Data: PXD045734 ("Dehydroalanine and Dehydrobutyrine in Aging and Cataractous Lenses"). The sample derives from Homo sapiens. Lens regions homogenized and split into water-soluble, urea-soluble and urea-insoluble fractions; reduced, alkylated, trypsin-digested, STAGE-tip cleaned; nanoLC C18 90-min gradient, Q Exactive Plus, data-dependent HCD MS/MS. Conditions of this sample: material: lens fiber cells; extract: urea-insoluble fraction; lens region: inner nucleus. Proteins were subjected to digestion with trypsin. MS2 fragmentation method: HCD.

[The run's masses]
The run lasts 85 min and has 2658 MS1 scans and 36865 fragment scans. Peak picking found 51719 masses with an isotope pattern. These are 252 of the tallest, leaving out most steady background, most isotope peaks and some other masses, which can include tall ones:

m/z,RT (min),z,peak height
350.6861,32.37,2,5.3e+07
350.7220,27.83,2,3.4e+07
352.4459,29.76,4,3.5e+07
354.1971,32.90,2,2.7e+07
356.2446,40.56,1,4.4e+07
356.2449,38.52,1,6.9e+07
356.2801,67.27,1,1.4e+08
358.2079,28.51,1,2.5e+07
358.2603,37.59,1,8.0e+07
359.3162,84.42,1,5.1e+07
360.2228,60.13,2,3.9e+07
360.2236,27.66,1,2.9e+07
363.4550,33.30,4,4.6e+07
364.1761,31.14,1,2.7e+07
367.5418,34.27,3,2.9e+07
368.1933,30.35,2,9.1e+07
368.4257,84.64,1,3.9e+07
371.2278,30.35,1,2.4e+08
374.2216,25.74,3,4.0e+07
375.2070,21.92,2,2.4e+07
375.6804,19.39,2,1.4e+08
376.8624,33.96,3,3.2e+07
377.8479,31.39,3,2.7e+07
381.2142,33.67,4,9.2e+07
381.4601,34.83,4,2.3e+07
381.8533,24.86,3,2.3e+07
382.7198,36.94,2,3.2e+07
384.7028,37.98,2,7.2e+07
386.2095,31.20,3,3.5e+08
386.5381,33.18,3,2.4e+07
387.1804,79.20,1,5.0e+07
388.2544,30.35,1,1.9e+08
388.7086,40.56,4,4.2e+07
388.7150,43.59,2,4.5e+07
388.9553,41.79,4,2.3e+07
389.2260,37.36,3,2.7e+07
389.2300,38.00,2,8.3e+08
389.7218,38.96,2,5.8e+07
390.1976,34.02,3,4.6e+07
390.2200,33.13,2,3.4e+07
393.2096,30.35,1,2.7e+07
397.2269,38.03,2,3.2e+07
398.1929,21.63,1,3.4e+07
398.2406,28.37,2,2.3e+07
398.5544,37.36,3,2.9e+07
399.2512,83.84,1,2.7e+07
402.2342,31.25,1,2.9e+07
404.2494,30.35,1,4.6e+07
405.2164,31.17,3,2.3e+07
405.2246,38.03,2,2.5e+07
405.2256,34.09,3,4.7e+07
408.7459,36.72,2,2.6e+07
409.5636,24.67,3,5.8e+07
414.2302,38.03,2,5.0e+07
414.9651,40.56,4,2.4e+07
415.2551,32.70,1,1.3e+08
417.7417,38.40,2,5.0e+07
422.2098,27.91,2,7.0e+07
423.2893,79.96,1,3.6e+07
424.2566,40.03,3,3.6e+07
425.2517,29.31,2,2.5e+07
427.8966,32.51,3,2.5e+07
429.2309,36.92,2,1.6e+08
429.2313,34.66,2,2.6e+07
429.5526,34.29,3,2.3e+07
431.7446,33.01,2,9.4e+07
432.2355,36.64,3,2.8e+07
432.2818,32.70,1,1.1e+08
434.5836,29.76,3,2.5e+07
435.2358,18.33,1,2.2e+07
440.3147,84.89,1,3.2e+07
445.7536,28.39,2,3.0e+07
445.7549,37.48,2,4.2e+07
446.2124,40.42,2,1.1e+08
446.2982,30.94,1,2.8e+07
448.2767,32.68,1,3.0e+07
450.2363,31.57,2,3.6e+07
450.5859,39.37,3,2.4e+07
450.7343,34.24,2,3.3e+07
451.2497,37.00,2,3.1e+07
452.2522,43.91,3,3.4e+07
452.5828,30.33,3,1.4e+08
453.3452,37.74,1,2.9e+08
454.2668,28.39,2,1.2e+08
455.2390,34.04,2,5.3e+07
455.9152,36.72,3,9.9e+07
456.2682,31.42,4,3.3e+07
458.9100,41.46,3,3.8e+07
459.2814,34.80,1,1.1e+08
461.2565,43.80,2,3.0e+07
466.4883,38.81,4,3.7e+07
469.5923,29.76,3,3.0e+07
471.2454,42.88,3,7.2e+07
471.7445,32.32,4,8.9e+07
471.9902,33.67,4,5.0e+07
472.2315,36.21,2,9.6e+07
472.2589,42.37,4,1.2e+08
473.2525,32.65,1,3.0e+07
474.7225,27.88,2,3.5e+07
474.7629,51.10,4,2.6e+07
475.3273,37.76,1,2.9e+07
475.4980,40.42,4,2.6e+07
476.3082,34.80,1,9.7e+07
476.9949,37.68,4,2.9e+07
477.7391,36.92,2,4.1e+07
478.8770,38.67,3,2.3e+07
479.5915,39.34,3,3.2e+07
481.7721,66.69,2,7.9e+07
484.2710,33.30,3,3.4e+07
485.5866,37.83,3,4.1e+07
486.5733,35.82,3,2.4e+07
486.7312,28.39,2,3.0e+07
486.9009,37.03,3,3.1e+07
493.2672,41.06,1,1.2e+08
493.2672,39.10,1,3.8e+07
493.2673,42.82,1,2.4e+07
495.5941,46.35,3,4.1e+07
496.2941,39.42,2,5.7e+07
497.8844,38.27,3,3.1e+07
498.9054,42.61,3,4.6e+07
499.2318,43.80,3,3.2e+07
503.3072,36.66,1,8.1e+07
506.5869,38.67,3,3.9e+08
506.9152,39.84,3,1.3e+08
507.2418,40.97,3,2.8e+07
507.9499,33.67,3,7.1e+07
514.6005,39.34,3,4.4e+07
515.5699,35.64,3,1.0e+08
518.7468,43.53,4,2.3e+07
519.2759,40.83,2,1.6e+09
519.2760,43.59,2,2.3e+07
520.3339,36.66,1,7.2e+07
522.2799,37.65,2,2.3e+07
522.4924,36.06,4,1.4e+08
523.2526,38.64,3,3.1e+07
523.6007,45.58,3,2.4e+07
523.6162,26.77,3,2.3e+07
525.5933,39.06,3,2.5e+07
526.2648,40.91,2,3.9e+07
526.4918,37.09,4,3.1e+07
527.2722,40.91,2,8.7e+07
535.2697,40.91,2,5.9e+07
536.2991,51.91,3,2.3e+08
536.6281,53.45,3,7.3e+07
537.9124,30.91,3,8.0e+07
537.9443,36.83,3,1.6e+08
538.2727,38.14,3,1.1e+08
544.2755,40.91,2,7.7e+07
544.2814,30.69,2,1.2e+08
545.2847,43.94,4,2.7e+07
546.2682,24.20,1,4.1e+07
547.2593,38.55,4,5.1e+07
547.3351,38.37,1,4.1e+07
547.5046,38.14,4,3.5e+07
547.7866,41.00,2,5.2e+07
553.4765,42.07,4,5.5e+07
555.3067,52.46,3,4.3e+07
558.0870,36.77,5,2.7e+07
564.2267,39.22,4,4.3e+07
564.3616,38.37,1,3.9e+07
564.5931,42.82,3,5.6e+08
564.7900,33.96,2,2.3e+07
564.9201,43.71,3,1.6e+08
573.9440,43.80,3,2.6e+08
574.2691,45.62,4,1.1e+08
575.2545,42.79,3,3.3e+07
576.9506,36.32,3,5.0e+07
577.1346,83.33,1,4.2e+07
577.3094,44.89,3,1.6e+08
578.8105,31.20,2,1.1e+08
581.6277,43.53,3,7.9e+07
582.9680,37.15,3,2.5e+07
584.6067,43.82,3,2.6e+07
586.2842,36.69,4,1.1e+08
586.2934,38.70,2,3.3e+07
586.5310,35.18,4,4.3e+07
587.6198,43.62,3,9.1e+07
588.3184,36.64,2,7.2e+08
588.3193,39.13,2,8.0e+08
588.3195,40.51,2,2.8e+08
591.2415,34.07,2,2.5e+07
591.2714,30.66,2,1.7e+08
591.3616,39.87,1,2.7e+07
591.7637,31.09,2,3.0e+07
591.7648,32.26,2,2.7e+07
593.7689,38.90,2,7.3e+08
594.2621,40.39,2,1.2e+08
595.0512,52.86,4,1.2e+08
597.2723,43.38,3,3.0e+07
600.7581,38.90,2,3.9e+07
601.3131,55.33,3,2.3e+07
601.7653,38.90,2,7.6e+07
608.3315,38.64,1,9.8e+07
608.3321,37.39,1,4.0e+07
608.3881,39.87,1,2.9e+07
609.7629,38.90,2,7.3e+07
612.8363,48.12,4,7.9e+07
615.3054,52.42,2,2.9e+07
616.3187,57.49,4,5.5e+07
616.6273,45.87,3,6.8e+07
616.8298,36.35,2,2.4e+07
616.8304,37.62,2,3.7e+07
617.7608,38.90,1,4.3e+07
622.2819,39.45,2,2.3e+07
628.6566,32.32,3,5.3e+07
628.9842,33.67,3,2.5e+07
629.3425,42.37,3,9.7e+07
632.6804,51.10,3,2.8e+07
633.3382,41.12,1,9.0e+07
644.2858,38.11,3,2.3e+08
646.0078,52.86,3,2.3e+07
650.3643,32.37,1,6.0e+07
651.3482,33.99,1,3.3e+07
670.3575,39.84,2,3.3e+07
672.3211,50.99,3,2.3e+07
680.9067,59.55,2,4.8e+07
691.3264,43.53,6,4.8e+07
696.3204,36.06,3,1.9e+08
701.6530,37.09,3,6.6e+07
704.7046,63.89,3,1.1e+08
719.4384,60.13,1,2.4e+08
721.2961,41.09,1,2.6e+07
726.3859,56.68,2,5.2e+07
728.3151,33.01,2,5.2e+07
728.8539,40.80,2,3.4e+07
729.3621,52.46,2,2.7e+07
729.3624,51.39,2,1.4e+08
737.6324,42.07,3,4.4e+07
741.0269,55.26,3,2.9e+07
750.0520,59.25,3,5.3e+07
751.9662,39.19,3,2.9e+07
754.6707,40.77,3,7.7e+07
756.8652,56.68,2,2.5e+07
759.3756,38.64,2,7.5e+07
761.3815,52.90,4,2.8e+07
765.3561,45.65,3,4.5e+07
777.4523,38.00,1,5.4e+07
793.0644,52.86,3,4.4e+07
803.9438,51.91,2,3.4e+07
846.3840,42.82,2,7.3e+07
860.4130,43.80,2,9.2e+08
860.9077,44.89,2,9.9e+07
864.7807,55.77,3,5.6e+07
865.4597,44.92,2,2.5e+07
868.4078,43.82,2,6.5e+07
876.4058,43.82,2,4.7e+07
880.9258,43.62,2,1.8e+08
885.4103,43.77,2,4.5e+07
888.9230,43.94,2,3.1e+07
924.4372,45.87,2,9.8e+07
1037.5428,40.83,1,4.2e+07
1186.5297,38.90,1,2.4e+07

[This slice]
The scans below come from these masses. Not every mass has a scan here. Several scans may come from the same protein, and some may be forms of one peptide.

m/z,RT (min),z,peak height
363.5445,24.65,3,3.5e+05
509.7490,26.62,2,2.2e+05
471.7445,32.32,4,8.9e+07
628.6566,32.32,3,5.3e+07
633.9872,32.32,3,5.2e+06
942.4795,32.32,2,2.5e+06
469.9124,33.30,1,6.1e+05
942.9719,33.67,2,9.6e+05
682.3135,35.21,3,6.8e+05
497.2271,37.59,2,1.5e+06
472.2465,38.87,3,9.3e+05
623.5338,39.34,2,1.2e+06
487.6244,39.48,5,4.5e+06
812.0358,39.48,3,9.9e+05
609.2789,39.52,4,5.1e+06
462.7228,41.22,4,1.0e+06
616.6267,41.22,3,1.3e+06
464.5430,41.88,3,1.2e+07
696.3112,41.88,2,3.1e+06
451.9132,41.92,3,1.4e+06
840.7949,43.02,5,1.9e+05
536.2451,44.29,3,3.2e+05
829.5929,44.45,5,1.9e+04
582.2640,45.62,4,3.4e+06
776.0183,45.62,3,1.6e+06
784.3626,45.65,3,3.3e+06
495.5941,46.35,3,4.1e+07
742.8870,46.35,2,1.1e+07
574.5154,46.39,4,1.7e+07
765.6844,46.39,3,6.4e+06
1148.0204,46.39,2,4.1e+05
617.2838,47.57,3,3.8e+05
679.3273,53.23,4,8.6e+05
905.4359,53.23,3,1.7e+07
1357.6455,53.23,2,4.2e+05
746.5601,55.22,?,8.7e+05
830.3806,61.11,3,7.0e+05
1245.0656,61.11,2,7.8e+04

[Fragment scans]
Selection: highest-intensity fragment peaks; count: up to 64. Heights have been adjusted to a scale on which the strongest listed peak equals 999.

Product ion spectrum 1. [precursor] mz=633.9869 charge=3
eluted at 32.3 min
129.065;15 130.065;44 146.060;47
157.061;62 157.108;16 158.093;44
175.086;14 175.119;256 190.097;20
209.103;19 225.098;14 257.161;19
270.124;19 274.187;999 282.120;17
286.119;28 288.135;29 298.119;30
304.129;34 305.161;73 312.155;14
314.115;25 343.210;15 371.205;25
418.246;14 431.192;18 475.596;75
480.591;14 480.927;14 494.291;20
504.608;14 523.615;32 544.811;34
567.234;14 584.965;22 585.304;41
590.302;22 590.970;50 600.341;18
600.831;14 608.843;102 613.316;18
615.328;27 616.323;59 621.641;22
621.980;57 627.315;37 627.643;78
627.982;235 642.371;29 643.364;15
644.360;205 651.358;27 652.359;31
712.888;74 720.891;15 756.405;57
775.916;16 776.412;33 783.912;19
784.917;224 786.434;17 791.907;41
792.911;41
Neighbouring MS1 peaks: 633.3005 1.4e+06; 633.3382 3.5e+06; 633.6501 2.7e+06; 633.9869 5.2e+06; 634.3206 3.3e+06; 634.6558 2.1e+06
Possible sequences:
1. EW[+15.9949]GSHAQTSQIQSIRR (40%)
2. something unlisted (60%)
Protein: Beta-crystallin A3 (CRYBA1, P05813), if the peptide is right
Annotation: 157.11 [y1-H2O] | 158.09 [y1-NH3] | 175.12 [y1] | 282.12 [int(GSH)] | 298.12 [b5-H2O++] | 304.13 [a2] | 314.12 [b2-H2O] | 494.29 [y8++] | 504.61 [y13+++] | 523.62 [y14+++] | 544.81 [y9++] | 590.97 [y15+++] | 608.84 [y10++] | 627.98 [precursor-H2O+++] | 642.37 [y5-NH3] | 644.36 [y11++] | 712.89 [y12++] | 756.41 [y13++] | 775.92 [y14-H2O++] | 776.41 [y14-NH3++] | 784.92 [y14++]

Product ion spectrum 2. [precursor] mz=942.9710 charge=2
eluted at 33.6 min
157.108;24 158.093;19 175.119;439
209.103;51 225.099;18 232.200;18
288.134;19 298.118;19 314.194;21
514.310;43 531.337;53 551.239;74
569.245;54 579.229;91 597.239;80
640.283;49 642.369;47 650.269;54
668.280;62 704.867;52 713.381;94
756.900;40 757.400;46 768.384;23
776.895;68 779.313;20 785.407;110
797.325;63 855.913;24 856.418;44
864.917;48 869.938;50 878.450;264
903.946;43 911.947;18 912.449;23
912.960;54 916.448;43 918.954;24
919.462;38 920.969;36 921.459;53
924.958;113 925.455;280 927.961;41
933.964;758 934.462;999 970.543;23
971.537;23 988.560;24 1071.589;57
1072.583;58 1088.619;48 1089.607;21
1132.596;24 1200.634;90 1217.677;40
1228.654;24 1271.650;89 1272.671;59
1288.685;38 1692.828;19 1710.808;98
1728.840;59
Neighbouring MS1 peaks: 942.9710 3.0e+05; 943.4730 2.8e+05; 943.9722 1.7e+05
Possible sequences:
1. EWGSHAQ[+0.9840]TSQIQSIRR (70%)
2. EWGSHAQTSQ[+0.9840]IQSIRR (20%)
3. EWGSHAQTSQIQ[+0.9840]SIRR (10%)
The fragments leave the site open.
Protein: Beta-crystallin A3 (CRYBA1, P05813)
Annotation (best match): 157.11 [y1-H2O] | 158.09 [y1-NH3] | 175.12 [y1] | 209.10 [int(HA)] | 225.10 [int(SH)] | 288.13 [a2] | 298.12 [b2-H2O] | 314.19 [y2-NH3] | 514.31 [y4-NH3] | 531.34 [y4] | 569.25 [a5] | 579.23 [b5-H2O] | 597.24 [b5] | 640.28 [a6] | 642.37 [y5-NH3] | 650.27 [b6-H2O] | 668.28 [b6] | 704.87 [y12-NH3++] | 713.38 [y12++] | 756.90 [y13++] | 757.40 [y13++ isotope] | 776.90 [y14-NH3++] | 779.31 [b7-H2O] | 785.41 [y14++] | 797.33 [b7] | 855.91 [b15++] | 856.42 [b15++ isotope] | 869.94 [y15-NH3++] | 878.45 [y15++] | 933.96 [precursor-H2O++] | 934.46 [precursor-NH3++] | 970.54 [y8-NH3] | 1071.59 [y9-NH3] | 1088.62 [y9] | 1200.63 [y10-NH3] | 1288.69 [y11] | 1692.83 [b15-H2O] | 1710.81 [b15]

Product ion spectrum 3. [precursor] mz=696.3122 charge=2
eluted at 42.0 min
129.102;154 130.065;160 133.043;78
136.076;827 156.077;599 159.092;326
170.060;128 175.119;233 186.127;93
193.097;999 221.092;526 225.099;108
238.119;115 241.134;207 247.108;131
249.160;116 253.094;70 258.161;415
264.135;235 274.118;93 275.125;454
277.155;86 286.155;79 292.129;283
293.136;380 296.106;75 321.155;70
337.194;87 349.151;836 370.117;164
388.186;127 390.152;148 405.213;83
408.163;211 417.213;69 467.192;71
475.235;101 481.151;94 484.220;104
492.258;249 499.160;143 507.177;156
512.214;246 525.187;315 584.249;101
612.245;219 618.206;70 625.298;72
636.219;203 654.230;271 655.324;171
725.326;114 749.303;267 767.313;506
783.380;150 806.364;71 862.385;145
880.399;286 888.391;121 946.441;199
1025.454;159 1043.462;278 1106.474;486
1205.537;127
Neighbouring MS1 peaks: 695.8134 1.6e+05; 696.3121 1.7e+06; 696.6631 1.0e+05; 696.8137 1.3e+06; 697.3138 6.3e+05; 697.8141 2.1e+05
Possible sequences:
1. WVC[+57.0215]YQYPGYR (99%)
Protein: Beta-crystallin A3 (CRYBA1, P05813)
Annotation: 133.04 [imm(C(cam))] | 136.08 [imm(Y)] | 159.09 [imm(W)] | 175.12 [y1] | 258.16 [a2] | 286.16 [b2] | 321.16 [y2-NH3] | 475.24 [y4-NH3] | 492.26 [y4] | 655.32 [y5] | 783.38 [y6] | 946.44 [y7] | 1106.47 [y8] | 1205.54 [y9]

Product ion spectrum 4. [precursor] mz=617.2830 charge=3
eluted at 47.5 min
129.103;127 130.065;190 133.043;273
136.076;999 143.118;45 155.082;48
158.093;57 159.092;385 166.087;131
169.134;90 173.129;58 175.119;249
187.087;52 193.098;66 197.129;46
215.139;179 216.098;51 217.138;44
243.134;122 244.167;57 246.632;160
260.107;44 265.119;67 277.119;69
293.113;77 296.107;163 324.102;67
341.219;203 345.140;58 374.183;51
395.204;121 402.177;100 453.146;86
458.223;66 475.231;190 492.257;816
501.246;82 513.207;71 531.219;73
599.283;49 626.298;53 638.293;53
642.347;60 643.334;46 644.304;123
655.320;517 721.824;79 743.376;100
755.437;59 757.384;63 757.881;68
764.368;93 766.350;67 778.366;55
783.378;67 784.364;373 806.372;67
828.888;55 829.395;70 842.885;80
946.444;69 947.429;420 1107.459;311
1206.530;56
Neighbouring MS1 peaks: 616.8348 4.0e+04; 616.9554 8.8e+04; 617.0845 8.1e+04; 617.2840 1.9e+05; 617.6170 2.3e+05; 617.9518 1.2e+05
Against scan 3, the neutral mass is about 458.22 Da heavier. The peaks in common include that scan's y1, y4 and y5.
Possible sequences:
1. IQ[+0.9840]SGAWVC[+57.0215]YQ[+0.9840]YPGYR (98%)
Protein: Beta-crystallin A3 (CRYBA1, P05813)
Annotation: 133.04 [imm(C(cam))] | 136.08 [imm(Y)] | 155.08 [int(PG)] | 158.09 [y1-NH3] | 159.09 [imm(W)] | 175.12 [y1] | 215.14 [a2] | 216.10 [int(SGA)] | 243.13 [b2] | 246.63 [y4++] | 260.11 [int(VC[+57.0215])] | 265.12 [int(YQ[+0.9840]-CO)] | 293.11 [int(YQ[+0.9840])] | 296.11 [int(C[+57.0215]Y-CO)] | 324.10 [int(C[+57.0215]Y)] | 345.14 [int(Q[+0.9840]SGA)] | 395.20 [y3] | 402.18 [int(SGAW)] | 453.15 [int(C[+57.0215]YQ[+0.9840])] | 458.22 [b5] | 475.23 [y4-NH3] | 492.26 [y4] | 626.30 [b6-H2O] | 638.29 [y5-NH3] | 644.30 [b6] | 655.32 [y5] | 743.38 [b7] | 784.36 [y6] | 947.43 [y7] | 1107.46 [y8] | 1206.53 [y9]

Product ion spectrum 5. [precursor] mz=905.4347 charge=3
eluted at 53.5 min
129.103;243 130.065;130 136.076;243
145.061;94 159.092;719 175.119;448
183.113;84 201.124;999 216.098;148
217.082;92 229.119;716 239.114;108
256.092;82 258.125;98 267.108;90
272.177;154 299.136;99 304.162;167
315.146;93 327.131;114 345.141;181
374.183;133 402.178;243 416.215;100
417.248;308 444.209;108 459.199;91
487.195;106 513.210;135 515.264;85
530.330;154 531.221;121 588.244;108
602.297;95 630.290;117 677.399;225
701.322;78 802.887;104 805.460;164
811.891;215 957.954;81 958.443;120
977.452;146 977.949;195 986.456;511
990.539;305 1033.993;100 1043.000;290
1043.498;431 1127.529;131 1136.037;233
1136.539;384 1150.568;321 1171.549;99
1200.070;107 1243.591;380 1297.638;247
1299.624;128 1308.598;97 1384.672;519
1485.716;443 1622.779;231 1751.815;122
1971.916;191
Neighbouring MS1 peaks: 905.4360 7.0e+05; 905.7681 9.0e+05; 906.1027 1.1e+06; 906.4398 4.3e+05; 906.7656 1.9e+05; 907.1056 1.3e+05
Possible sequences:
1. VESGAWIGYEHTSFC[+57.0215]GQQFILER (99%)
Protein: Beta-crystallin A3 (CRYBA1, P05813)
Annotation: 136.08 [imm(Y)] | 145.06 [int(SG)] | 159.09 [imm(W)] | 175.12 [y1] | 201.12 [a2] | 216.10 [int(SGA)] | 217.08 [int(ES)] | 229.12 [b2] | 239.11 [int(HT)] | 258.13 [int(AW)] | 267.11 [int(EH)] | 304.16 [y2] | 315.15 [int(GAW)] | 345.14 [int(ESGA)] | 402.18 [int(SGAW)] | 416.22 [a5] | 417.25 [y3] | 444.21 [b5] | 487.20 [int(GYEH)] | 530.33 [y4] | 531.22 [int(YEHT)] | 602.30 [a6] | 630.29 [b6] | 677.40 [y5] | 802.89 [y13-H2O++] | 805.46 [y6] | 811.89 [y13++] | 957.95 [y15++] | 977.45 [y16-H2O++] | 977.95 [y16-NH3++] | 986.46 [y16++] | 990.54 [y8] | 1033.99 [y17-H2O++] | 1043.00 [y17++] | 1043.50 [y17++ isotope] | 1127.53 [y18-NH3++] | 1136.04 [y18++] | 1136.54 [y18++ isotope] | 1150.57 [y9] | 1171.55 [y19++] | 1200.07 [y20++] | 1243.59 [y21++] | 1297.64 [y10] | 1384.67 [y11] | 1485.72 [y12] | 1622.78 [y13] | 1751.82 [y14] | 1971.92 [y16]

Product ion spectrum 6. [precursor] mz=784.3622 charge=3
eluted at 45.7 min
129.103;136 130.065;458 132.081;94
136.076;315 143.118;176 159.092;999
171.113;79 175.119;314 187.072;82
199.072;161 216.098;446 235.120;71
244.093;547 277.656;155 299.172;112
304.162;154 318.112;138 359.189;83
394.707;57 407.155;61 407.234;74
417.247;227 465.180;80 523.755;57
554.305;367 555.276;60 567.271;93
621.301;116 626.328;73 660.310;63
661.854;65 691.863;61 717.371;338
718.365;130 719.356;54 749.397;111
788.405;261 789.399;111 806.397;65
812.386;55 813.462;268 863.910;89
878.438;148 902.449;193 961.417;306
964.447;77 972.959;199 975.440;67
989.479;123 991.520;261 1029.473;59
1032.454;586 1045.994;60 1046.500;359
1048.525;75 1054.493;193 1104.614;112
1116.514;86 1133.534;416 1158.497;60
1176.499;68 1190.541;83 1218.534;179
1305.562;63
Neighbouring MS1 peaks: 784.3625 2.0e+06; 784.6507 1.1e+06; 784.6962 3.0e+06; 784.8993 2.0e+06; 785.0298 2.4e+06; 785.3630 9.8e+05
Possible sequences:
1. [+57.0215]-GEYPRWDAWSGSNAYHIER (70%)
2. GE[+57.0215]YPRWDAWSGSNAYHIER (5%)
3. something unlisted (25%)
The fragments leave the site open.
Protein: Beta-crystallin A3 (CRYBA1, P05813), if the peptide is right
Annotation (best match): 136.08 [imm(Y)] | 159.09 [imm(W)] | 175.12 [y1] | 187.07 [int(DA)] | 216.10 [a2] | 244.09 [b2] | 277.66 [y4++] | 304.16 [y2] | 359.19 [y5++] | 394.71 [y6++] | 407.16 [b3] | 417.25 [y3] | 523.76 [y9++] | 554.31 [y4] | 567.27 [y10++] | 660.31 [b5] | 717.37 [y5] | 788.41 [y6] | 812.39 [int(PRWDAW)] | 902.45 [y7] | 961.42 [b7] | 964.45 [y16-NH3++] | 972.96 [y16++] | 989.48 [y8] | 1029.47 [y9-NH3] | 1032.45 [b8] | 1046.50 [y9] | 1054.49 [y17++] | 1116.51 [y10-NH3] | 1133.53 [y10] | 1190.54 [a9] | 1218.53 [b9] | 1305.56 [b10]

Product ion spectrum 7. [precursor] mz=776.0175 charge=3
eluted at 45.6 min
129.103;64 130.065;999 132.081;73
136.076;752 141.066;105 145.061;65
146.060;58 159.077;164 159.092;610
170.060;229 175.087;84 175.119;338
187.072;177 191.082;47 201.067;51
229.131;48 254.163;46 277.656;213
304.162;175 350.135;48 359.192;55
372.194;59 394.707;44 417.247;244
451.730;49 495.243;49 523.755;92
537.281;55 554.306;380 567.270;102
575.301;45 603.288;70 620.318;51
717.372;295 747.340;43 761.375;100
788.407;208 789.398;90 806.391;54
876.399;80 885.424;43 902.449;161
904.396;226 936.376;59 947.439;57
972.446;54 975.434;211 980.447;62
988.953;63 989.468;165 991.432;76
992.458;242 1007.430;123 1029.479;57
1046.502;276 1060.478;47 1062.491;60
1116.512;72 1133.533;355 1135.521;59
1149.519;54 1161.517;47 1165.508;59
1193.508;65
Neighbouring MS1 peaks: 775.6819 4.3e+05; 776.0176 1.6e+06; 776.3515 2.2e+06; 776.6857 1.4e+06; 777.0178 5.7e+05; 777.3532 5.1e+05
Possible sequences:
1. GEYPRWDAW[+31.9898]SGSNAYHIER (85%)
2. something unlisted (15%)
Protein: Beta-crystallin A3 (CRYBA1, P05813)
Annotation: 136.08 [imm(Y)] | 145.06 [int(SG)] | 159.08 [a2] | 159.09 [imm(W)] | 175.12 [y1] | 187.07 [b2] | 254.16 [int(PR)] | 277.66 [y4++] | 304.16 [y2] | 350.14 [b3] | 359.19 [y5++] | 394.71 [y6++] | 417.25 [y3] | 451.73 [y7++] | 495.24 [y8++] | 523.76 [y9++] | 537.28 [y4-NH3] | 554.31 [y4] | 567.27 [y10++] | 603.29 [b5] | 717.37 [y5] | 788.41 [y6] | 876.40 [a7] | 885.42 [y7-NH3] | 902.45 [y7] | 904.40 [b7] | 947.44 [a8] | 972.45 [y8-NH3] | 975.43 [b8] | 980.45 [y16-NH3++] | 988.95 [y16++] | 1029.48 [y9-NH3] | 1046.50 [y9] | 1116.51 [y10-NH3] | 1133.53 [y10] | 1165.51 [a9] | 1193.51 [b9]

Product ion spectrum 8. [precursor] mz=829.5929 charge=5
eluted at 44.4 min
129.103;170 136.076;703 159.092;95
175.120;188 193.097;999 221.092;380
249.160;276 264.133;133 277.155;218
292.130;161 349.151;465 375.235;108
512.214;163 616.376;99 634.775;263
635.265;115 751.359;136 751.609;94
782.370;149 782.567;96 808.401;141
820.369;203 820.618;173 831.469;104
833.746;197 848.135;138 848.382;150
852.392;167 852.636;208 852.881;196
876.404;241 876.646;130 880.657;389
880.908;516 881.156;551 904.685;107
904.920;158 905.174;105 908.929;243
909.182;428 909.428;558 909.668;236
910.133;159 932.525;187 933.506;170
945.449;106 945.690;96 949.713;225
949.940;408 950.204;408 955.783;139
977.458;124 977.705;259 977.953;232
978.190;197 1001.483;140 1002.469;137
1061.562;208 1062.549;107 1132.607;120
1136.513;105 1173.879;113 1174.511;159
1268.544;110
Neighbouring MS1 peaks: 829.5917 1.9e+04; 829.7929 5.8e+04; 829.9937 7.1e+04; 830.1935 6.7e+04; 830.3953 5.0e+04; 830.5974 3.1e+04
Possible sequences:
1. GYQYILEC[+57.0215]DHHGGDYKHWREWGSHAQ[+0.9840]TSQIQSIR (70%)
2. GYQYILEC[+57.0215]DHHGGDYKHWREWGSHAQTSQIQSIR via the M+1 peak (15%)
3. something unlisted (15%)
Either deamidation, or the instrument picked a heavier isotope.
Protein: Beta-crystallin A3 (CRYBA1, P05813), if the peptide is right
Annotation (best match): 136.08 [imm(Y)] | 159.09 [imm(W)] | 175.12 [y1] | 193.10 [a2] | 221.09 [b2] | 349.15 [b3] | 375.24 [y3] | 512.21 [b4] | 616.38 [y5] | 831.47 [y7] | 833.75 [y20+++] | 932.53 [y8] | 955.78 [y24+++] | 1001.48 [y25+++] | 1061.56 [y9] | 1132.61 [y10] | 1173.88 [y29+++]

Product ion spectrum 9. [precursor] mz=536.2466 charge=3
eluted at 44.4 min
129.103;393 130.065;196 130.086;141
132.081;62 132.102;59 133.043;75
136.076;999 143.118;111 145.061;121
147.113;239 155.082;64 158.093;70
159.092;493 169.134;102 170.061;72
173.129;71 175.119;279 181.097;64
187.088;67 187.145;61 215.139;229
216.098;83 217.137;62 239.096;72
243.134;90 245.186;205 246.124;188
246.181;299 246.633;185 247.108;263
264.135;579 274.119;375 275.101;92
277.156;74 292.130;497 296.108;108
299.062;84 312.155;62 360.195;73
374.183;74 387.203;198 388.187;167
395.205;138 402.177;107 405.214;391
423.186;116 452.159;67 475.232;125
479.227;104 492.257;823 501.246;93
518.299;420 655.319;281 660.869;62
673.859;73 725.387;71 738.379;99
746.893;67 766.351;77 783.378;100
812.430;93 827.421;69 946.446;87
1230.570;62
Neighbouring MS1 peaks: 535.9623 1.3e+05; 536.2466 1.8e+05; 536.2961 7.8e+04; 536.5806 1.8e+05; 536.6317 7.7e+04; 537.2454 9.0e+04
Against scan 3, this peptide measures about 215.11 Da heavier. Shared peaks include that scan's y1, y4, y5, y6 and y7.
Possible sequences:
1. SGAWVC[+57.0215]YQYPGYR (99%)
Protein: Beta-crystallin A3 (CRYBA1, P05813)
Annotation: 133.04 [imm(C(cam))] | 136.08 [imm(Y)] | 145.06 [b2] | 158.09 [y1-NH3] | 159.09 [imm(W)] | 175.12 [y1] | 216.10 [b3] | 246.63 [y4++] | 374.18 [a4] | 395.21 [y3] | 402.18 [b4] | 452.16 [int(C[+57.0215]YQ)] | 475.23 [y4-NH3] | 492.26 [y4] | 501.25 [b5] | 655.32 [y5] | 766.35 [y6-NH3] | 783.38 [y6] | 946.45 [y7]

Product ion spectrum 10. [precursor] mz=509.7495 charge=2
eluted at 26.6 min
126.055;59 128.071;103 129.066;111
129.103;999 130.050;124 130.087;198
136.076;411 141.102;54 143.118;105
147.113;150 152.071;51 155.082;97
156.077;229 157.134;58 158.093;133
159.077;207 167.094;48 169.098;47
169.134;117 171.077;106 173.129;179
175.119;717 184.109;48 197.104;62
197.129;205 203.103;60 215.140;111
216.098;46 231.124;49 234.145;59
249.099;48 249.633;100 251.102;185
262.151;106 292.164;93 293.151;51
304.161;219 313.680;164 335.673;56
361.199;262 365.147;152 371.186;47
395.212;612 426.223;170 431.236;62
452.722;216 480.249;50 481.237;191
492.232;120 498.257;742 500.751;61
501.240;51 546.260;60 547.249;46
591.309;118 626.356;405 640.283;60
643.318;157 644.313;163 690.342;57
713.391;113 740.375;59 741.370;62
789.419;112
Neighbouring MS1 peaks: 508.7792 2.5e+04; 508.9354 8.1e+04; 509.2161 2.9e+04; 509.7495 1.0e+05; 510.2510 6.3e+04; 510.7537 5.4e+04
Possible sequences:
1. GGDYKHWR (99%)
Protein: Beta-crystallin A3 (CRYBA1, P05813)
Annotation: 136.08 [imm(Y)] | 158.09 [y1-NH3] | 175.12 [y1] | 292.16 [int(YK)] | 313.68 [y4++] | 361.20 [y2] | 395.21 [y5++] | 452.72 [y6++] | 480.25 [y3-H2O] | 481.24 [y7++] | 498.26 [y3] | 626.36 [y4] | 640.28 [b6-H2O] | 789.42 [y5]

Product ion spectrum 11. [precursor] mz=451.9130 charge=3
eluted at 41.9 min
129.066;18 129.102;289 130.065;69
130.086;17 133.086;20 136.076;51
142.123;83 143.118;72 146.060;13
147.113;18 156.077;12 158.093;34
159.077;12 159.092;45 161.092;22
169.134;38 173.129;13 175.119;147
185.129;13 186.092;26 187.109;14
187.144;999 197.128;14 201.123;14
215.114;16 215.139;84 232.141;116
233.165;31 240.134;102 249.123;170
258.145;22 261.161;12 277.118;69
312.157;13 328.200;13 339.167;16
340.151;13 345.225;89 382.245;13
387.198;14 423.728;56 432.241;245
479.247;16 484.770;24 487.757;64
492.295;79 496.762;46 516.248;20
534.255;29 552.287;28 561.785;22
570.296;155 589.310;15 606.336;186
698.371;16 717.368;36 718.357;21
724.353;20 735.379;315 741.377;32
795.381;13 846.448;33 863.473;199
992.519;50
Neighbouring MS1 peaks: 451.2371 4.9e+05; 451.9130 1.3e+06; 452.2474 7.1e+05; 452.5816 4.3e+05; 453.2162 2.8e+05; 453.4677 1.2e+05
Possible sequences:
1. TIFEKENFIGR (99%)
Protein: Beta-crystallin A3 (CRYBA1, P05813)
Annotation: 158.09 [y1-NH3] | 175.12 [y1] | 187.14 [a2] | 197.13 [b2-H2O] | 215.11 [y2-NH3] | 215.14 [b2] | 232.14 [y2] | 233.17 [int(IF-CO)] | 240.13 [int(EK-H2O)] | 249.12 [int(FE-CO)] | 258.15 [int(EK)] | 261.16 [int(IF)] | 277.12 [int(FE)] | 328.20 [y3-NH3] | 345.23 [y3] | 423.73 [y7-NH3++] | 432.24 [y7++] | 487.76 [y8-H2O++] | 492.30 [y4] | 496.76 [y8++] | 534.26 [int(FEKE)] | 570.30 [y9++] | 589.31 [y5-NH3] | 606.34 [y5] | 717.37 [y6-H2O] | 718.36 [y6-NH3] | 735.38 [y6] | 846.45 [y7-NH3] | 863.47 [y7] | 992.52 [y8]

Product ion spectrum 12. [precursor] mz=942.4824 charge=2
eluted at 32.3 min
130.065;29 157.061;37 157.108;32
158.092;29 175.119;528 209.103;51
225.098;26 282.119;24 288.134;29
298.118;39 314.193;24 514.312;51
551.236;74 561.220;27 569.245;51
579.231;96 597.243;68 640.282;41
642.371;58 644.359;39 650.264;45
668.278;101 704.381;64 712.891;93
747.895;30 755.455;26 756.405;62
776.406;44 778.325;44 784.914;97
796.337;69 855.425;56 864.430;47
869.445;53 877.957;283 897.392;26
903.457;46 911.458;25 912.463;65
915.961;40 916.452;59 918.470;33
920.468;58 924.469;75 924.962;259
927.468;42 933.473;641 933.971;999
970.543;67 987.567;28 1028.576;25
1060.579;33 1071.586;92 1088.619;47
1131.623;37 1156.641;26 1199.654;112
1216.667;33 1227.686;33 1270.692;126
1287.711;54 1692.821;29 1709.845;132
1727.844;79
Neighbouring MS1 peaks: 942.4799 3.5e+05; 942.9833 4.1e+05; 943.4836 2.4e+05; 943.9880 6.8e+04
Possible sequences:
1. EWGSHAQTSQIQSIRR (99%)
Protein: Beta-crystallin A3 (CRYBA1, P05813)
Annotation: 157.11 [y1-H2O] | 158.09 [y1-NH3] | 175.12 [y1] | 209.10 [int(HA)] | 225.10 [int(SH)] | 282.12 [int(GSH)] | 288.13 [a2] | 298.12 [b2-H2O] | 314.19 [y2-NH3] | 514.31 [y4-NH3] | 569.25 [a5] | 579.23 [b5-H2O] | 597.24 [b5] | 640.28 [a6] | 642.37 [y5-NH3] | 644.36 [y11++] | 650.26 [b6-H2O] | 668.28 [b6] | 704.38 [y12-NH3++] | 712.89 [y12++] | 747.90 [y13-NH3++] | 755.46 [y6-NH3] | 756.41 [y13++] | 776.41 [y14-NH3++] | 778.33 [b7-H2O] | 784.91 [y14++] | 796.34 [b7] | 855.43 [b15++] | 869.45 [y15-NH3++] | 877.96 [y15++] | 897.39 [b8] | 933.47 [precursor-H2O++] | 933.97 [precursor-NH3++] | 970.54 [y8-NH3] | 987.57 [y8] | 1071.59 [y9-NH3] | 1088.62 [y9] | 1199.65 [y10-NH3] | 1216.67 [y10] | 1270.69 [y11-NH3] | 1287.71 [y11] | 1692.82 [b15-NH3] | 1709.85 [b15]

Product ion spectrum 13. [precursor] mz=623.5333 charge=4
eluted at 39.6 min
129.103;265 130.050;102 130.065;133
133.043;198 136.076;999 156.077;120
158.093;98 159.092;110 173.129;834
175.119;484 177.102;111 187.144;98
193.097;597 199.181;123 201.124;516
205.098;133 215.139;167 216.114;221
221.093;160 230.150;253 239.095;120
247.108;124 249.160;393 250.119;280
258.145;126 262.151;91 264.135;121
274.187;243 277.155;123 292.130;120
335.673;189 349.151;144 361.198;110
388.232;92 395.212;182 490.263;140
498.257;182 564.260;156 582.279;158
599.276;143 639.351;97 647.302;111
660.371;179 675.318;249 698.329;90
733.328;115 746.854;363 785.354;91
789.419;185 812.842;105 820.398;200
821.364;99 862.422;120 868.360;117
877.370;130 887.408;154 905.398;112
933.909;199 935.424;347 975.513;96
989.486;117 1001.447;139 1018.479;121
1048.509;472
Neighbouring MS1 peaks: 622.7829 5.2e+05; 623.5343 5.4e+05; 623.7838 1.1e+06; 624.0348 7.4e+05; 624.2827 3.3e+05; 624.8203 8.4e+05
Possible sequences:
1. GYQYILEC[+57.0215]DHH[+57.0215]GGDYKHWR (30%)
2. GYQYILEC[+57.0215]DH[+57.0215]HGGDYKHWR (30%)
3. GYQYILEC[+57.0215]DHHGGD[+57.0215]YKHWR (10%)
4. something unlisted (30%)
The fragments leave the site open.
Protein: Beta-crystallin A3 (CRYBA1, P05813), if the peptide is right
Annotation (best match): 133.04 [imm(C(cam))] | 136.08 [imm(Y)] | 158.09 [y1-NH3] | 159.09 [imm(W)] | 175.12 [y1] | 193.10 [a2] | 221.09 [b2] | 349.15 [b3] | 361.20 [y2] | 395.21 [y5++] | 498.26 [y3] | 675.32 [y10++] | 789.42 [y5] | 812.84 [y12++] | 868.36 [y13-H2O++] | 877.37 [y13++] | 887.41 [y6-NH3] | 933.91 [y14++] | 1001.45 [y8-NH3] | 1018.48 [y8]

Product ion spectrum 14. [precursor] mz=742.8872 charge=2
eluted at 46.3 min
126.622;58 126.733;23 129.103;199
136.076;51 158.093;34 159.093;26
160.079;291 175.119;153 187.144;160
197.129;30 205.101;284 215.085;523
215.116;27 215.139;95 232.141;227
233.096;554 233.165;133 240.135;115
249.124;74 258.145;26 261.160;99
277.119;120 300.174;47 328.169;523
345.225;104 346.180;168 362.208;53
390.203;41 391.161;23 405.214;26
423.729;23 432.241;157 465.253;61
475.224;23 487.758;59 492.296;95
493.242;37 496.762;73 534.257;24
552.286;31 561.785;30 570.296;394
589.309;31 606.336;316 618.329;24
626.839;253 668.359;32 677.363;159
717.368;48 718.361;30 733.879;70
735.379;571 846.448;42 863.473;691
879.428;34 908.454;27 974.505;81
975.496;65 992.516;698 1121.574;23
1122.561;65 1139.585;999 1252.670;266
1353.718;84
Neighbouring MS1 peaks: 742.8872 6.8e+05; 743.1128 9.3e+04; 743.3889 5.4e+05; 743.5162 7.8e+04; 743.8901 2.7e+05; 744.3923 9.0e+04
Compared with scan 11, this peptide measures about 131.04 Da heavier. The peaks in common include that scan's y4, y5, y6, y7, y7++, y8, y8++ and y9++. Shifted by that mass: that scan's b2 to 346.18 (b3 here).
Possible sequences:
1. MTIFEKENFIGR (99%)
Protein: Beta-crystallin A3 (CRYBA1, P05813)
Annotation: 158.09 [y1-NH3] | 175.12 [y1] | 187.14 [int(TI-CO)] | 197.13 [int(TI-H2O)] | 205.10 [a2] | 215.09 [b2-H2O] | 215.12 [y2-NH3] | 215.14 [int(TI)] | 232.14 [y2] | 233.10 [b2] | 233.17 [int(IF-CO)] | 240.14 [int(EK-H2O)] | 249.12 [int(FE-CO)] | 258.15 [int(EK)] | 261.16 [int(IF)] | 277.12 [int(FE)] | 328.17 [b3-H2O] | 345.23 [y3] | 346.18 [b3] | 362.21 [int(TIF)] | 390.20 [int(IFE)] | 391.16 [int(ENF)] | 405.21 [int(FEK)] | 423.73 [y7-NH3++] | 432.24 [y7++] | 487.76 [y8-H2O++] | 492.30 [y4] | 496.76 [y8++] | 534.26 [int(FEKE)] | 561.79 [y9-NH3++] | 570.30 [y9++] | 589.31 [y5-NH3] | 606.34 [y5] | 618.33 [y10-NH3++] | 626.84 [y10++] | 668.36 [y11-H2O++] | 677.36 [y11++] | 717.37 [y6-H2O] | 733.88 [precursor-H2O++] | 735.38 [y6] | 846.45 [y7-NH3] | 863.47 [y7] | 879.43 [b7] | 974.51 [y8-H2O] | 975.50 [y8-NH3] | 992.52 [y8] | 1121.57 [y9-H2O] | 1122.56 [y9-NH3] | 1139.59 [y9] | 1252.67 [y10] | 1353.72 [y11]

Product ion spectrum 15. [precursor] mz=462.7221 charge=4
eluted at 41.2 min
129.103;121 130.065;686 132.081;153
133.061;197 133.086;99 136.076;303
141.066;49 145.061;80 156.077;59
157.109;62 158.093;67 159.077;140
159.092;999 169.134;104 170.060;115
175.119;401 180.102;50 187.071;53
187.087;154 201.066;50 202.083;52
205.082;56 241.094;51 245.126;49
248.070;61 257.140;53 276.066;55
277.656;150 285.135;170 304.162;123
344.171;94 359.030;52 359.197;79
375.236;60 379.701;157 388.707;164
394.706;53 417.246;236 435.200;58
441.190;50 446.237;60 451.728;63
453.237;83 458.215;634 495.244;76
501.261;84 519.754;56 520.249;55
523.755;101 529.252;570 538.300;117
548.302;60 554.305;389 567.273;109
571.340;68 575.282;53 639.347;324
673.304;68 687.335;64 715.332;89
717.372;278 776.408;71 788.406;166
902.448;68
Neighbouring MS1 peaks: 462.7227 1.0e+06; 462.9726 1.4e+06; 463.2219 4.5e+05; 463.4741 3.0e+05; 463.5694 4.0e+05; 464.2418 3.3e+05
Relative to scan 7, the neutral mass is about 478.17 Da lighter. Shared peaks include that scan's y5, y6, y6++, y7, y7++, y8++, y9++ and y10++. Moved by the same mass: that scan's b9 to 715.33 (b5 here).
Possible sequences:
1. RWDAWSGSNAYHIER (99%)
Protein: Beta-crystallin A3 (CRYBA1, P05813)
Annotation: 136.08 [imm(Y)] | 145.06 [int(SG)] | 157.11 [y1-H2O] | 158.09 [y1-NH3] | 159.08 [int(DA-CO)] | 159.09 [imm(W)] | 175.12 [y1] | 187.07 [int(DA)] | 202.08 [int(SN)] | 277.66 [y4++] | 304.16 [y2] | 394.71 [y6++] | 417.25 [y3] | 441.19 [b3-NH3] | 451.73 [y7++] | 458.22 [b3] | 495.24 [y8++] | 501.26 [a4] | 523.76 [y9++] | 529.25 [b4] | 554.31 [y4] | 567.27 [y10++] | 687.34 [a5] | 715.33 [b5] | 717.37 [y5] | 788.41 [y6] | 902.45 [y7]

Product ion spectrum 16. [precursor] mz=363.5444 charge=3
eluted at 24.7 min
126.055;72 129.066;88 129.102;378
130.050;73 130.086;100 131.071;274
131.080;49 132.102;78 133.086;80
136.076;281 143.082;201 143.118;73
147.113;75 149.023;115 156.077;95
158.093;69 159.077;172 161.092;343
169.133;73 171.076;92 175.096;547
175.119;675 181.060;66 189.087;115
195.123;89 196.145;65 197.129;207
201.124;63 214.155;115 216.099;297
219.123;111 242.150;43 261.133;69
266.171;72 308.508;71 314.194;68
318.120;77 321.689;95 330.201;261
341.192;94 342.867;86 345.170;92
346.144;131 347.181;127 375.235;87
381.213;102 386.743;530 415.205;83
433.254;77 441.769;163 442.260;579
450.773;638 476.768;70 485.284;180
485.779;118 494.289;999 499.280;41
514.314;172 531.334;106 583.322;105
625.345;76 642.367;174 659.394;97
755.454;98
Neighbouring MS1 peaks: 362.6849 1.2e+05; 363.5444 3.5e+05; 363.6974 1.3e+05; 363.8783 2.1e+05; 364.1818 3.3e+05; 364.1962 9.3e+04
Possible sequences:
1. TSQIQSIRR (99%)
Protein: Beta-crystallin A3 (CRYBA1, P05813)
Annotation: 158.09 [y1-NH3] | 161.09 [a2] | 171.08 [b2-H2O] | 175.12 [y1] | 189.09 [b2] | 201.12 [int(SI)] | 214.16 [int(QI-CO)] | 216.10 [int(SQ)] | 242.15 [int(QI)] | 266.17 [y4++] | 314.19 [y2-NH3] | 321.69 [y5-NH3++] | 330.20 [y5++] | 386.74 [y6++] | 441.77 [y7-H2O++] | 442.26 [y7-NH3++] | 450.77 [y7++] | 485.28 [y8-H2O++] | 485.78 [y8-NH3++] | 494.29 [y8++] | 514.31 [y4-NH3] | 531.33 [y4] | 642.37 [y5-NH3] | 659.39 [y5] | 755.45 [y6-NH3]

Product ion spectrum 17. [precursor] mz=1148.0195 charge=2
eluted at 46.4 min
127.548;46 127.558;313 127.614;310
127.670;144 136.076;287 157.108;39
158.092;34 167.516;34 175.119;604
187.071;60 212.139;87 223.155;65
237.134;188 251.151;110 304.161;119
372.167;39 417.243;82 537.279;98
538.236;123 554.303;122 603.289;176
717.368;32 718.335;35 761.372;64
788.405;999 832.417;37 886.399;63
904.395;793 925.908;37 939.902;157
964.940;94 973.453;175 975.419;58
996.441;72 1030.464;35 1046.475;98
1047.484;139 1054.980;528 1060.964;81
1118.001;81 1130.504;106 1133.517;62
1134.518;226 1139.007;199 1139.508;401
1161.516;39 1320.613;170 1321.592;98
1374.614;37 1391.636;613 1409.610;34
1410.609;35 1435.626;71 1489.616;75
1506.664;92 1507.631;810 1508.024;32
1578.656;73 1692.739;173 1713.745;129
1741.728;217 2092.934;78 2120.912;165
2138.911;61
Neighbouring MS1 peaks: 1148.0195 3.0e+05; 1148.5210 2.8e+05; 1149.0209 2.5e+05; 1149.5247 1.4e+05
Relative to scan 7, this peptide measures about 31.01 Da lighter. The peaks in common include scan 7's b5, b7, y1, y2, y3, y4, y5 and y6. Shifted by that mass, divided by the ion's charge: that scan's y16++ to 973.45.
Possible sequences:
1. GEYPRWDAWSGSN[+0.9840]AYHIER (99%)
Protein: Beta-crystallin A3 (CRYBA1, P05813)
Annotation: 136.08 [imm(Y)] | 157.11 [y1-H2O] | 158.09 [y1-NH3] | 175.12 [y1] | 187.07 [b2] | 223.16 [int(HI-CO)] | 251.15 [int(HI)] | 304.16 [y2] | 372.17 [int(AYH)] | 417.24 [y3] | 537.28 [y4-NH3] | 554.30 [y4] | 603.29 [b5] | 717.37 [y5] | 788.41 [y6] | 904.40 [b7] | 939.90 [b16++] | 964.94 [y16-NH3++] | 973.45 [y16++] | 996.44 [b17++] | 1030.46 [y9-NH3] | 1046.48 [y17-NH3++] | 1047.48 [y9] | 1054.98 [y17++] | 1060.96 [b18++] | 1133.52 [a9] | 1134.52 [y10] | 1139.01 [precursor-H2O++] | 1139.51 [precursor-NH3++] | 1161.52 [b9] | 1320.61 [y11] | 1374.61 [y12-NH3] | 1391.64 [y12] | 1489.62 [b13-H2O] | 1506.66 [y13] | 1507.63 [b13] | 1578.66 [b14] | 1692.74 [y14] | 1741.73 [b15] | 2120.91 [b18]

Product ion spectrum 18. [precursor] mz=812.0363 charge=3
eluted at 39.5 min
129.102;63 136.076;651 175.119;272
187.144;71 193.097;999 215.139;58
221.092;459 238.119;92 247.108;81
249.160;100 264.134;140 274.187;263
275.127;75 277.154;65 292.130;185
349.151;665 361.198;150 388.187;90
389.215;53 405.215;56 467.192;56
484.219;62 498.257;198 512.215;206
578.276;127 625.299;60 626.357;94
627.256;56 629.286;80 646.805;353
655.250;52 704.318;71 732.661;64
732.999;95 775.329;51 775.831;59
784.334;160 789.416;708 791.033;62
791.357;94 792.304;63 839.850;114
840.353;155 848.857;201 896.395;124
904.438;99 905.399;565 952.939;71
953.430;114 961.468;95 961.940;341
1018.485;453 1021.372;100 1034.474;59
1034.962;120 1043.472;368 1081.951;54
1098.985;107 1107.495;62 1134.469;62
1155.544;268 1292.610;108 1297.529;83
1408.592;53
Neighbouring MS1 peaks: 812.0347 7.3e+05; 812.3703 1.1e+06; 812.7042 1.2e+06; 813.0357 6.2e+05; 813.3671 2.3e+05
Compared with scan 10, this peptide measures about 1415.60 Da heavier. Recurring here: that scan's y1, y2, y3, y4 and y5.
Possible sequences:
1. GYQYILEC[+57.0215]DHHGGDYKHWR (99%)
Protein: Beta-crystallin A3 (CRYBA1, P05813)
Annotation: 136.08 [imm(Y)] | 175.12 [y1] | 193.10 [a2] | 221.09 [b2] | 249.16 [int(YI-CO)] | 264.13 [int(YQ-CO)] | 275.13 [int(HH)] | 277.15 [int(YI)] | 292.13 [int(YQ)] | 349.15 [b3] | 361.20 [y2] | 405.22 [int(QYI)] | 484.22 [a4] | 498.26 [y3] | 512.22 [b4] | 578.28 [y9++] | 625.30 [b5] | 626.36 [y4] | 646.81 [y10++] | 704.32 [y11++] | 775.33 [y12-H2O++] | 775.83 [y12-H2O++ isotope] | 784.33 [y12++] | 789.42 [y5] | 839.85 [y13-H2O++] | 840.35 [y13-H2O++ isotope] | 848.86 [y13++] | 896.40 [y14-H2O++] | 904.44 [y6] | 905.40 [y14++] | 952.94 [y15-H2O++] | 953.43 [y15-NH3++] | 961.47 [y7] | 961.94 [y15++] | 1018.49 [y8] | 1034.47 [y16-H2O++] | 1034.96 [y16-NH3++] | 1043.47 [y16++] | 1098.99 [y17-NH3++] | 1107.50 [y17++] | 1155.54 [y9] | 1292.61 [y10]

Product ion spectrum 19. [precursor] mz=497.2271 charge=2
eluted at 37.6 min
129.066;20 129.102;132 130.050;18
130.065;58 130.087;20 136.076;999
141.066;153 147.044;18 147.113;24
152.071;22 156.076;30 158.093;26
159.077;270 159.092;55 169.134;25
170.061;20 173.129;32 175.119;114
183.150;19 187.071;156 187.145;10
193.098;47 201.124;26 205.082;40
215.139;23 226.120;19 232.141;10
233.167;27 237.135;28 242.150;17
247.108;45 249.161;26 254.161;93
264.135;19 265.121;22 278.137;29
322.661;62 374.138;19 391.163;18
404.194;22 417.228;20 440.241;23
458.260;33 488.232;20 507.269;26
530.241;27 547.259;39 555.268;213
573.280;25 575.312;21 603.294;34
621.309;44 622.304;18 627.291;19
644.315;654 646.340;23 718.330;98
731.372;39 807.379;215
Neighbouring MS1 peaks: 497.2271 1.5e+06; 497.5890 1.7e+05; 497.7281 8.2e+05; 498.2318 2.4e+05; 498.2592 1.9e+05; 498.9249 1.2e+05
Relative to scan 17, this peptide measures about 1301.58 Da lighter. The peaks in common include scan 17's b2 and b5. Shifted by that mass, divided by the ion's charge: that scan's y13 to 205.08 (y2 here), y14 to 391.16 (y3 here), y16++ to 322.66 (y5++ here), y17++ to 404.19 (y6++ here).
Possible sequences:
1. GEYPRWDA (98%)
Protein: Beta-crystallin A3 (CRYBA1, P05813)
Annotation: 136.08 [imm(Y)] | 159.08 [a2] | 159.09 [imm(W)] | 187.07 [b2] | 205.08 [y2] | 254.16 [int(PR)] | 322.66 [y5++] | 391.16 [y3] | 404.19 [y6++] | 417.23 [int(YPR)] | 440.24 [int(PRW)] | 530.24 [y4-NH3] | 547.26 [y4] | 555.27 [int(PRWD)] | 603.29 [b5] | 627.29 [y5-NH3] | 644.32 [y5] | 807.38 [y6]

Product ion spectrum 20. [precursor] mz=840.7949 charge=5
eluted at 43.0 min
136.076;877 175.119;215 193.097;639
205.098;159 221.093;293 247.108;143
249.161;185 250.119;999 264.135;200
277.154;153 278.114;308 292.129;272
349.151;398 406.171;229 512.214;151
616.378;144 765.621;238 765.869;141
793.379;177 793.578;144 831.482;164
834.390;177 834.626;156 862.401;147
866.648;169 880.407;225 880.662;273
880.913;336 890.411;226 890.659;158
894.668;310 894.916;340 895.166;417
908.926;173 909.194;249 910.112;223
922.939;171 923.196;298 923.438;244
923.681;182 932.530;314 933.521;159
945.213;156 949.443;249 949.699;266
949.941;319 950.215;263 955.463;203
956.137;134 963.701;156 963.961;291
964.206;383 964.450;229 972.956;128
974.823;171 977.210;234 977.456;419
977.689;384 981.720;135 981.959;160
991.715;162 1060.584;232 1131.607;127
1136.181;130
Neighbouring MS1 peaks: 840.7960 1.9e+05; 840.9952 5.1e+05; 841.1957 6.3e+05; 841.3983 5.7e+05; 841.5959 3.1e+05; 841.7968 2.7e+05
Possible sequences: no reliable match

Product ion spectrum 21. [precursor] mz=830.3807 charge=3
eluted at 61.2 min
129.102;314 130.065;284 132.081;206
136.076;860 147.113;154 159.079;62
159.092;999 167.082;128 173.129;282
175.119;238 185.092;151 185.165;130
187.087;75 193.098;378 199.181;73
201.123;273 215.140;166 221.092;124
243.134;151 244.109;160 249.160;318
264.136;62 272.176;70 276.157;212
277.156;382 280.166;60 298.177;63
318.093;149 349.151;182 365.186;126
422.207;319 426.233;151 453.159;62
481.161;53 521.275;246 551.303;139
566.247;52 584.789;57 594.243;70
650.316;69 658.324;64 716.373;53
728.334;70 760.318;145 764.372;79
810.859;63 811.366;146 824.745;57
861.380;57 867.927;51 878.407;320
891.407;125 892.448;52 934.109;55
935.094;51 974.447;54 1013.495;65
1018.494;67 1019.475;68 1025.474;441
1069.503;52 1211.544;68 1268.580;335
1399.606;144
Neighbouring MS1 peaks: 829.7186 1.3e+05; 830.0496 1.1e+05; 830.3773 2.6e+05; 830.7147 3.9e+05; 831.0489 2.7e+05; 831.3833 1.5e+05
Possible sequences:
1. ISDDYPSLQAMGWFNNEVGSMK (99%)
Protein: Beta-crystallin A3 (CRYBA1, P05813)
Annotation: 129.10 [y1-H2O] | 136.08 [imm(Y)] | 147.11 [y1] | 159.09 [imm(W)] | 167.08 [int(PS-H2O)] | 173.13 [a2] | 185.09 [int(PS)] | 201.12 [b2] | 244.11 [int(GW)] | 280.17 [int(PSL-H2O)] | 298.18 [int(PSL)] | 318.09 [int(SDD)] | 365.19 [y3] | 422.21 [y4] | 426.23 [int(PSLQ)] | 521.28 [y5] | 566.25 [a5] | 594.24 [b5] | 650.32 [y6] | 760.32 [b7-H2O] | 764.37 [y7] | 861.38 [y8-NH3] | 878.41 [y8] | 891.41 [b8] | 1019.48 [b9] | 1025.47 [y9] | 1211.54 [y10] | 1268.58 [y11] | 1399.61 [y12]

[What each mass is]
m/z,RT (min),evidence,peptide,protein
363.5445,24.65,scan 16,TSQIQSIRR,CRYBA1
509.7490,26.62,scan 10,GGDYKHWR,CRYBA1
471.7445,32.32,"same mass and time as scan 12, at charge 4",EWGSHAQTSQIQSIRR,CRYBA1
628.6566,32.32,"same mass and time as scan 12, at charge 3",EWGSHAQTSQIQSIRR,CRYBA1
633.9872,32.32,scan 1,EW[+15.9949]GSHAQTSQIQSIRR (only a guess),"CRYBA1, if the peptide is right"
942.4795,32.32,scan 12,EWGSHAQTSQIQSIRR,CRYBA1
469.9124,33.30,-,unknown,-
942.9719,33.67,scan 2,EWGSHAQ[+0.9840]TSQIQSIRR (site uncertain),CRYBA1
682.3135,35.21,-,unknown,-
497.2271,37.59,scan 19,GEYPRWDA,CRYBA1
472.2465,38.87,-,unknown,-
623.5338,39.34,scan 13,GYQYILEC[+57.0215]DHH[+57.0215]GGDYKHWR (only a guess),"CRYBA1, if the peptide is right"
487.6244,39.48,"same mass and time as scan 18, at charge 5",GYQYILEC[+57.0215]DHHGGDYKHWR,CRYBA1
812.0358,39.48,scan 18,GYQYILEC[+57.0215]DHHGGDYKHWR,CRYBA1
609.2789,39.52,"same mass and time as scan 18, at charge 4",GYQYILEC[+57.0215]DHHGGDYKHWR,CRYBA1
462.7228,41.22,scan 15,RWDAWSGSNAYHIER,CRYBA1
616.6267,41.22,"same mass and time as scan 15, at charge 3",RWDAWSGSNAYHIER,CRYBA1
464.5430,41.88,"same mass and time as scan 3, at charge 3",WVC[+57.0215]YQYPGYR,CRYBA1
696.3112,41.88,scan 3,WVC[+57.0215]YQYPGYR,CRYBA1
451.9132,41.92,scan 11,TIFEKENFIGR,CRYBA1
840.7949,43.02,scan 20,unknown,-
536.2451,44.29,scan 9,SGAWVC[+57.0215]YQYPGYR,CRYBA1
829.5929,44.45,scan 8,GYQYILEC[+57.0215]DHHGGDYKHWREWGSHAQ[+0.9840]TSQIQSIR (uncertain),"CRYBA1, if the peptide is right"
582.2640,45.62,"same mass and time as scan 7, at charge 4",GEYPRWDAW[+31.9898]SGSNAYHIER,CRYBA1
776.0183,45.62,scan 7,GEYPRWDAW[+31.9898]SGSNAYHIER,CRYBA1
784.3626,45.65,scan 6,[+57.0215]-GEYPRWDAWSGSNAYHIER (uncertain),"CRYBA1, if the peptide is right"
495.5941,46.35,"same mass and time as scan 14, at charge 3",MTIFEKENFIGR,CRYBA1
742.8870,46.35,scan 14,MTIFEKENFIGR,CRYBA1
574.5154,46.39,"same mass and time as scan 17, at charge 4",GEYPRWDAWSGSN[+0.9840]AYHIER,CRYBA1
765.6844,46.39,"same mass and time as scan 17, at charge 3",GEYPRWDAWSGSN[+0.9840]AYHIER,CRYBA1
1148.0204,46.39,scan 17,GEYPRWDAWSGSN[+0.9840]AYHIER,CRYBA1
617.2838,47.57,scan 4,IQ[+0.9840]SGAWVC[+57.0215]YQ[+0.9840]YPGYR,CRYBA1
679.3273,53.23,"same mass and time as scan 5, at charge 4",VESGAWIGYEHTSFC[+57.0215]GQQFILER,CRYBA1
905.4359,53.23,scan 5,VESGAWIGYEHTSFC[+57.0215]GQQFILER,CRYBA1
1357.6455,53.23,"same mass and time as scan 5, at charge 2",VESGAWIGYEHTSFC[+57.0215]GQQFILER,CRYBA1
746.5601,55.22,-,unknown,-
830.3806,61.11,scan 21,ISDDYPSLQAMGWFNNEVGSMK,CRYBA1
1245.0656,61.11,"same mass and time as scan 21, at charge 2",ISDDYPSLQAMGWFNNEVGSMK,CRYBA1

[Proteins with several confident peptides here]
- Scans 2, 3, 4, 5, 7, 9, 10, 11, 12, 14, 15, 16, 17, 18, 19 and 21: 14 peptides of Beta-crystallin A3 (CRYBA1, P05813). These scans cover residues 68-109, 126-137 and 141-212 of its 215 residues. Scans 1, 6, 8 and 13 may belong here too.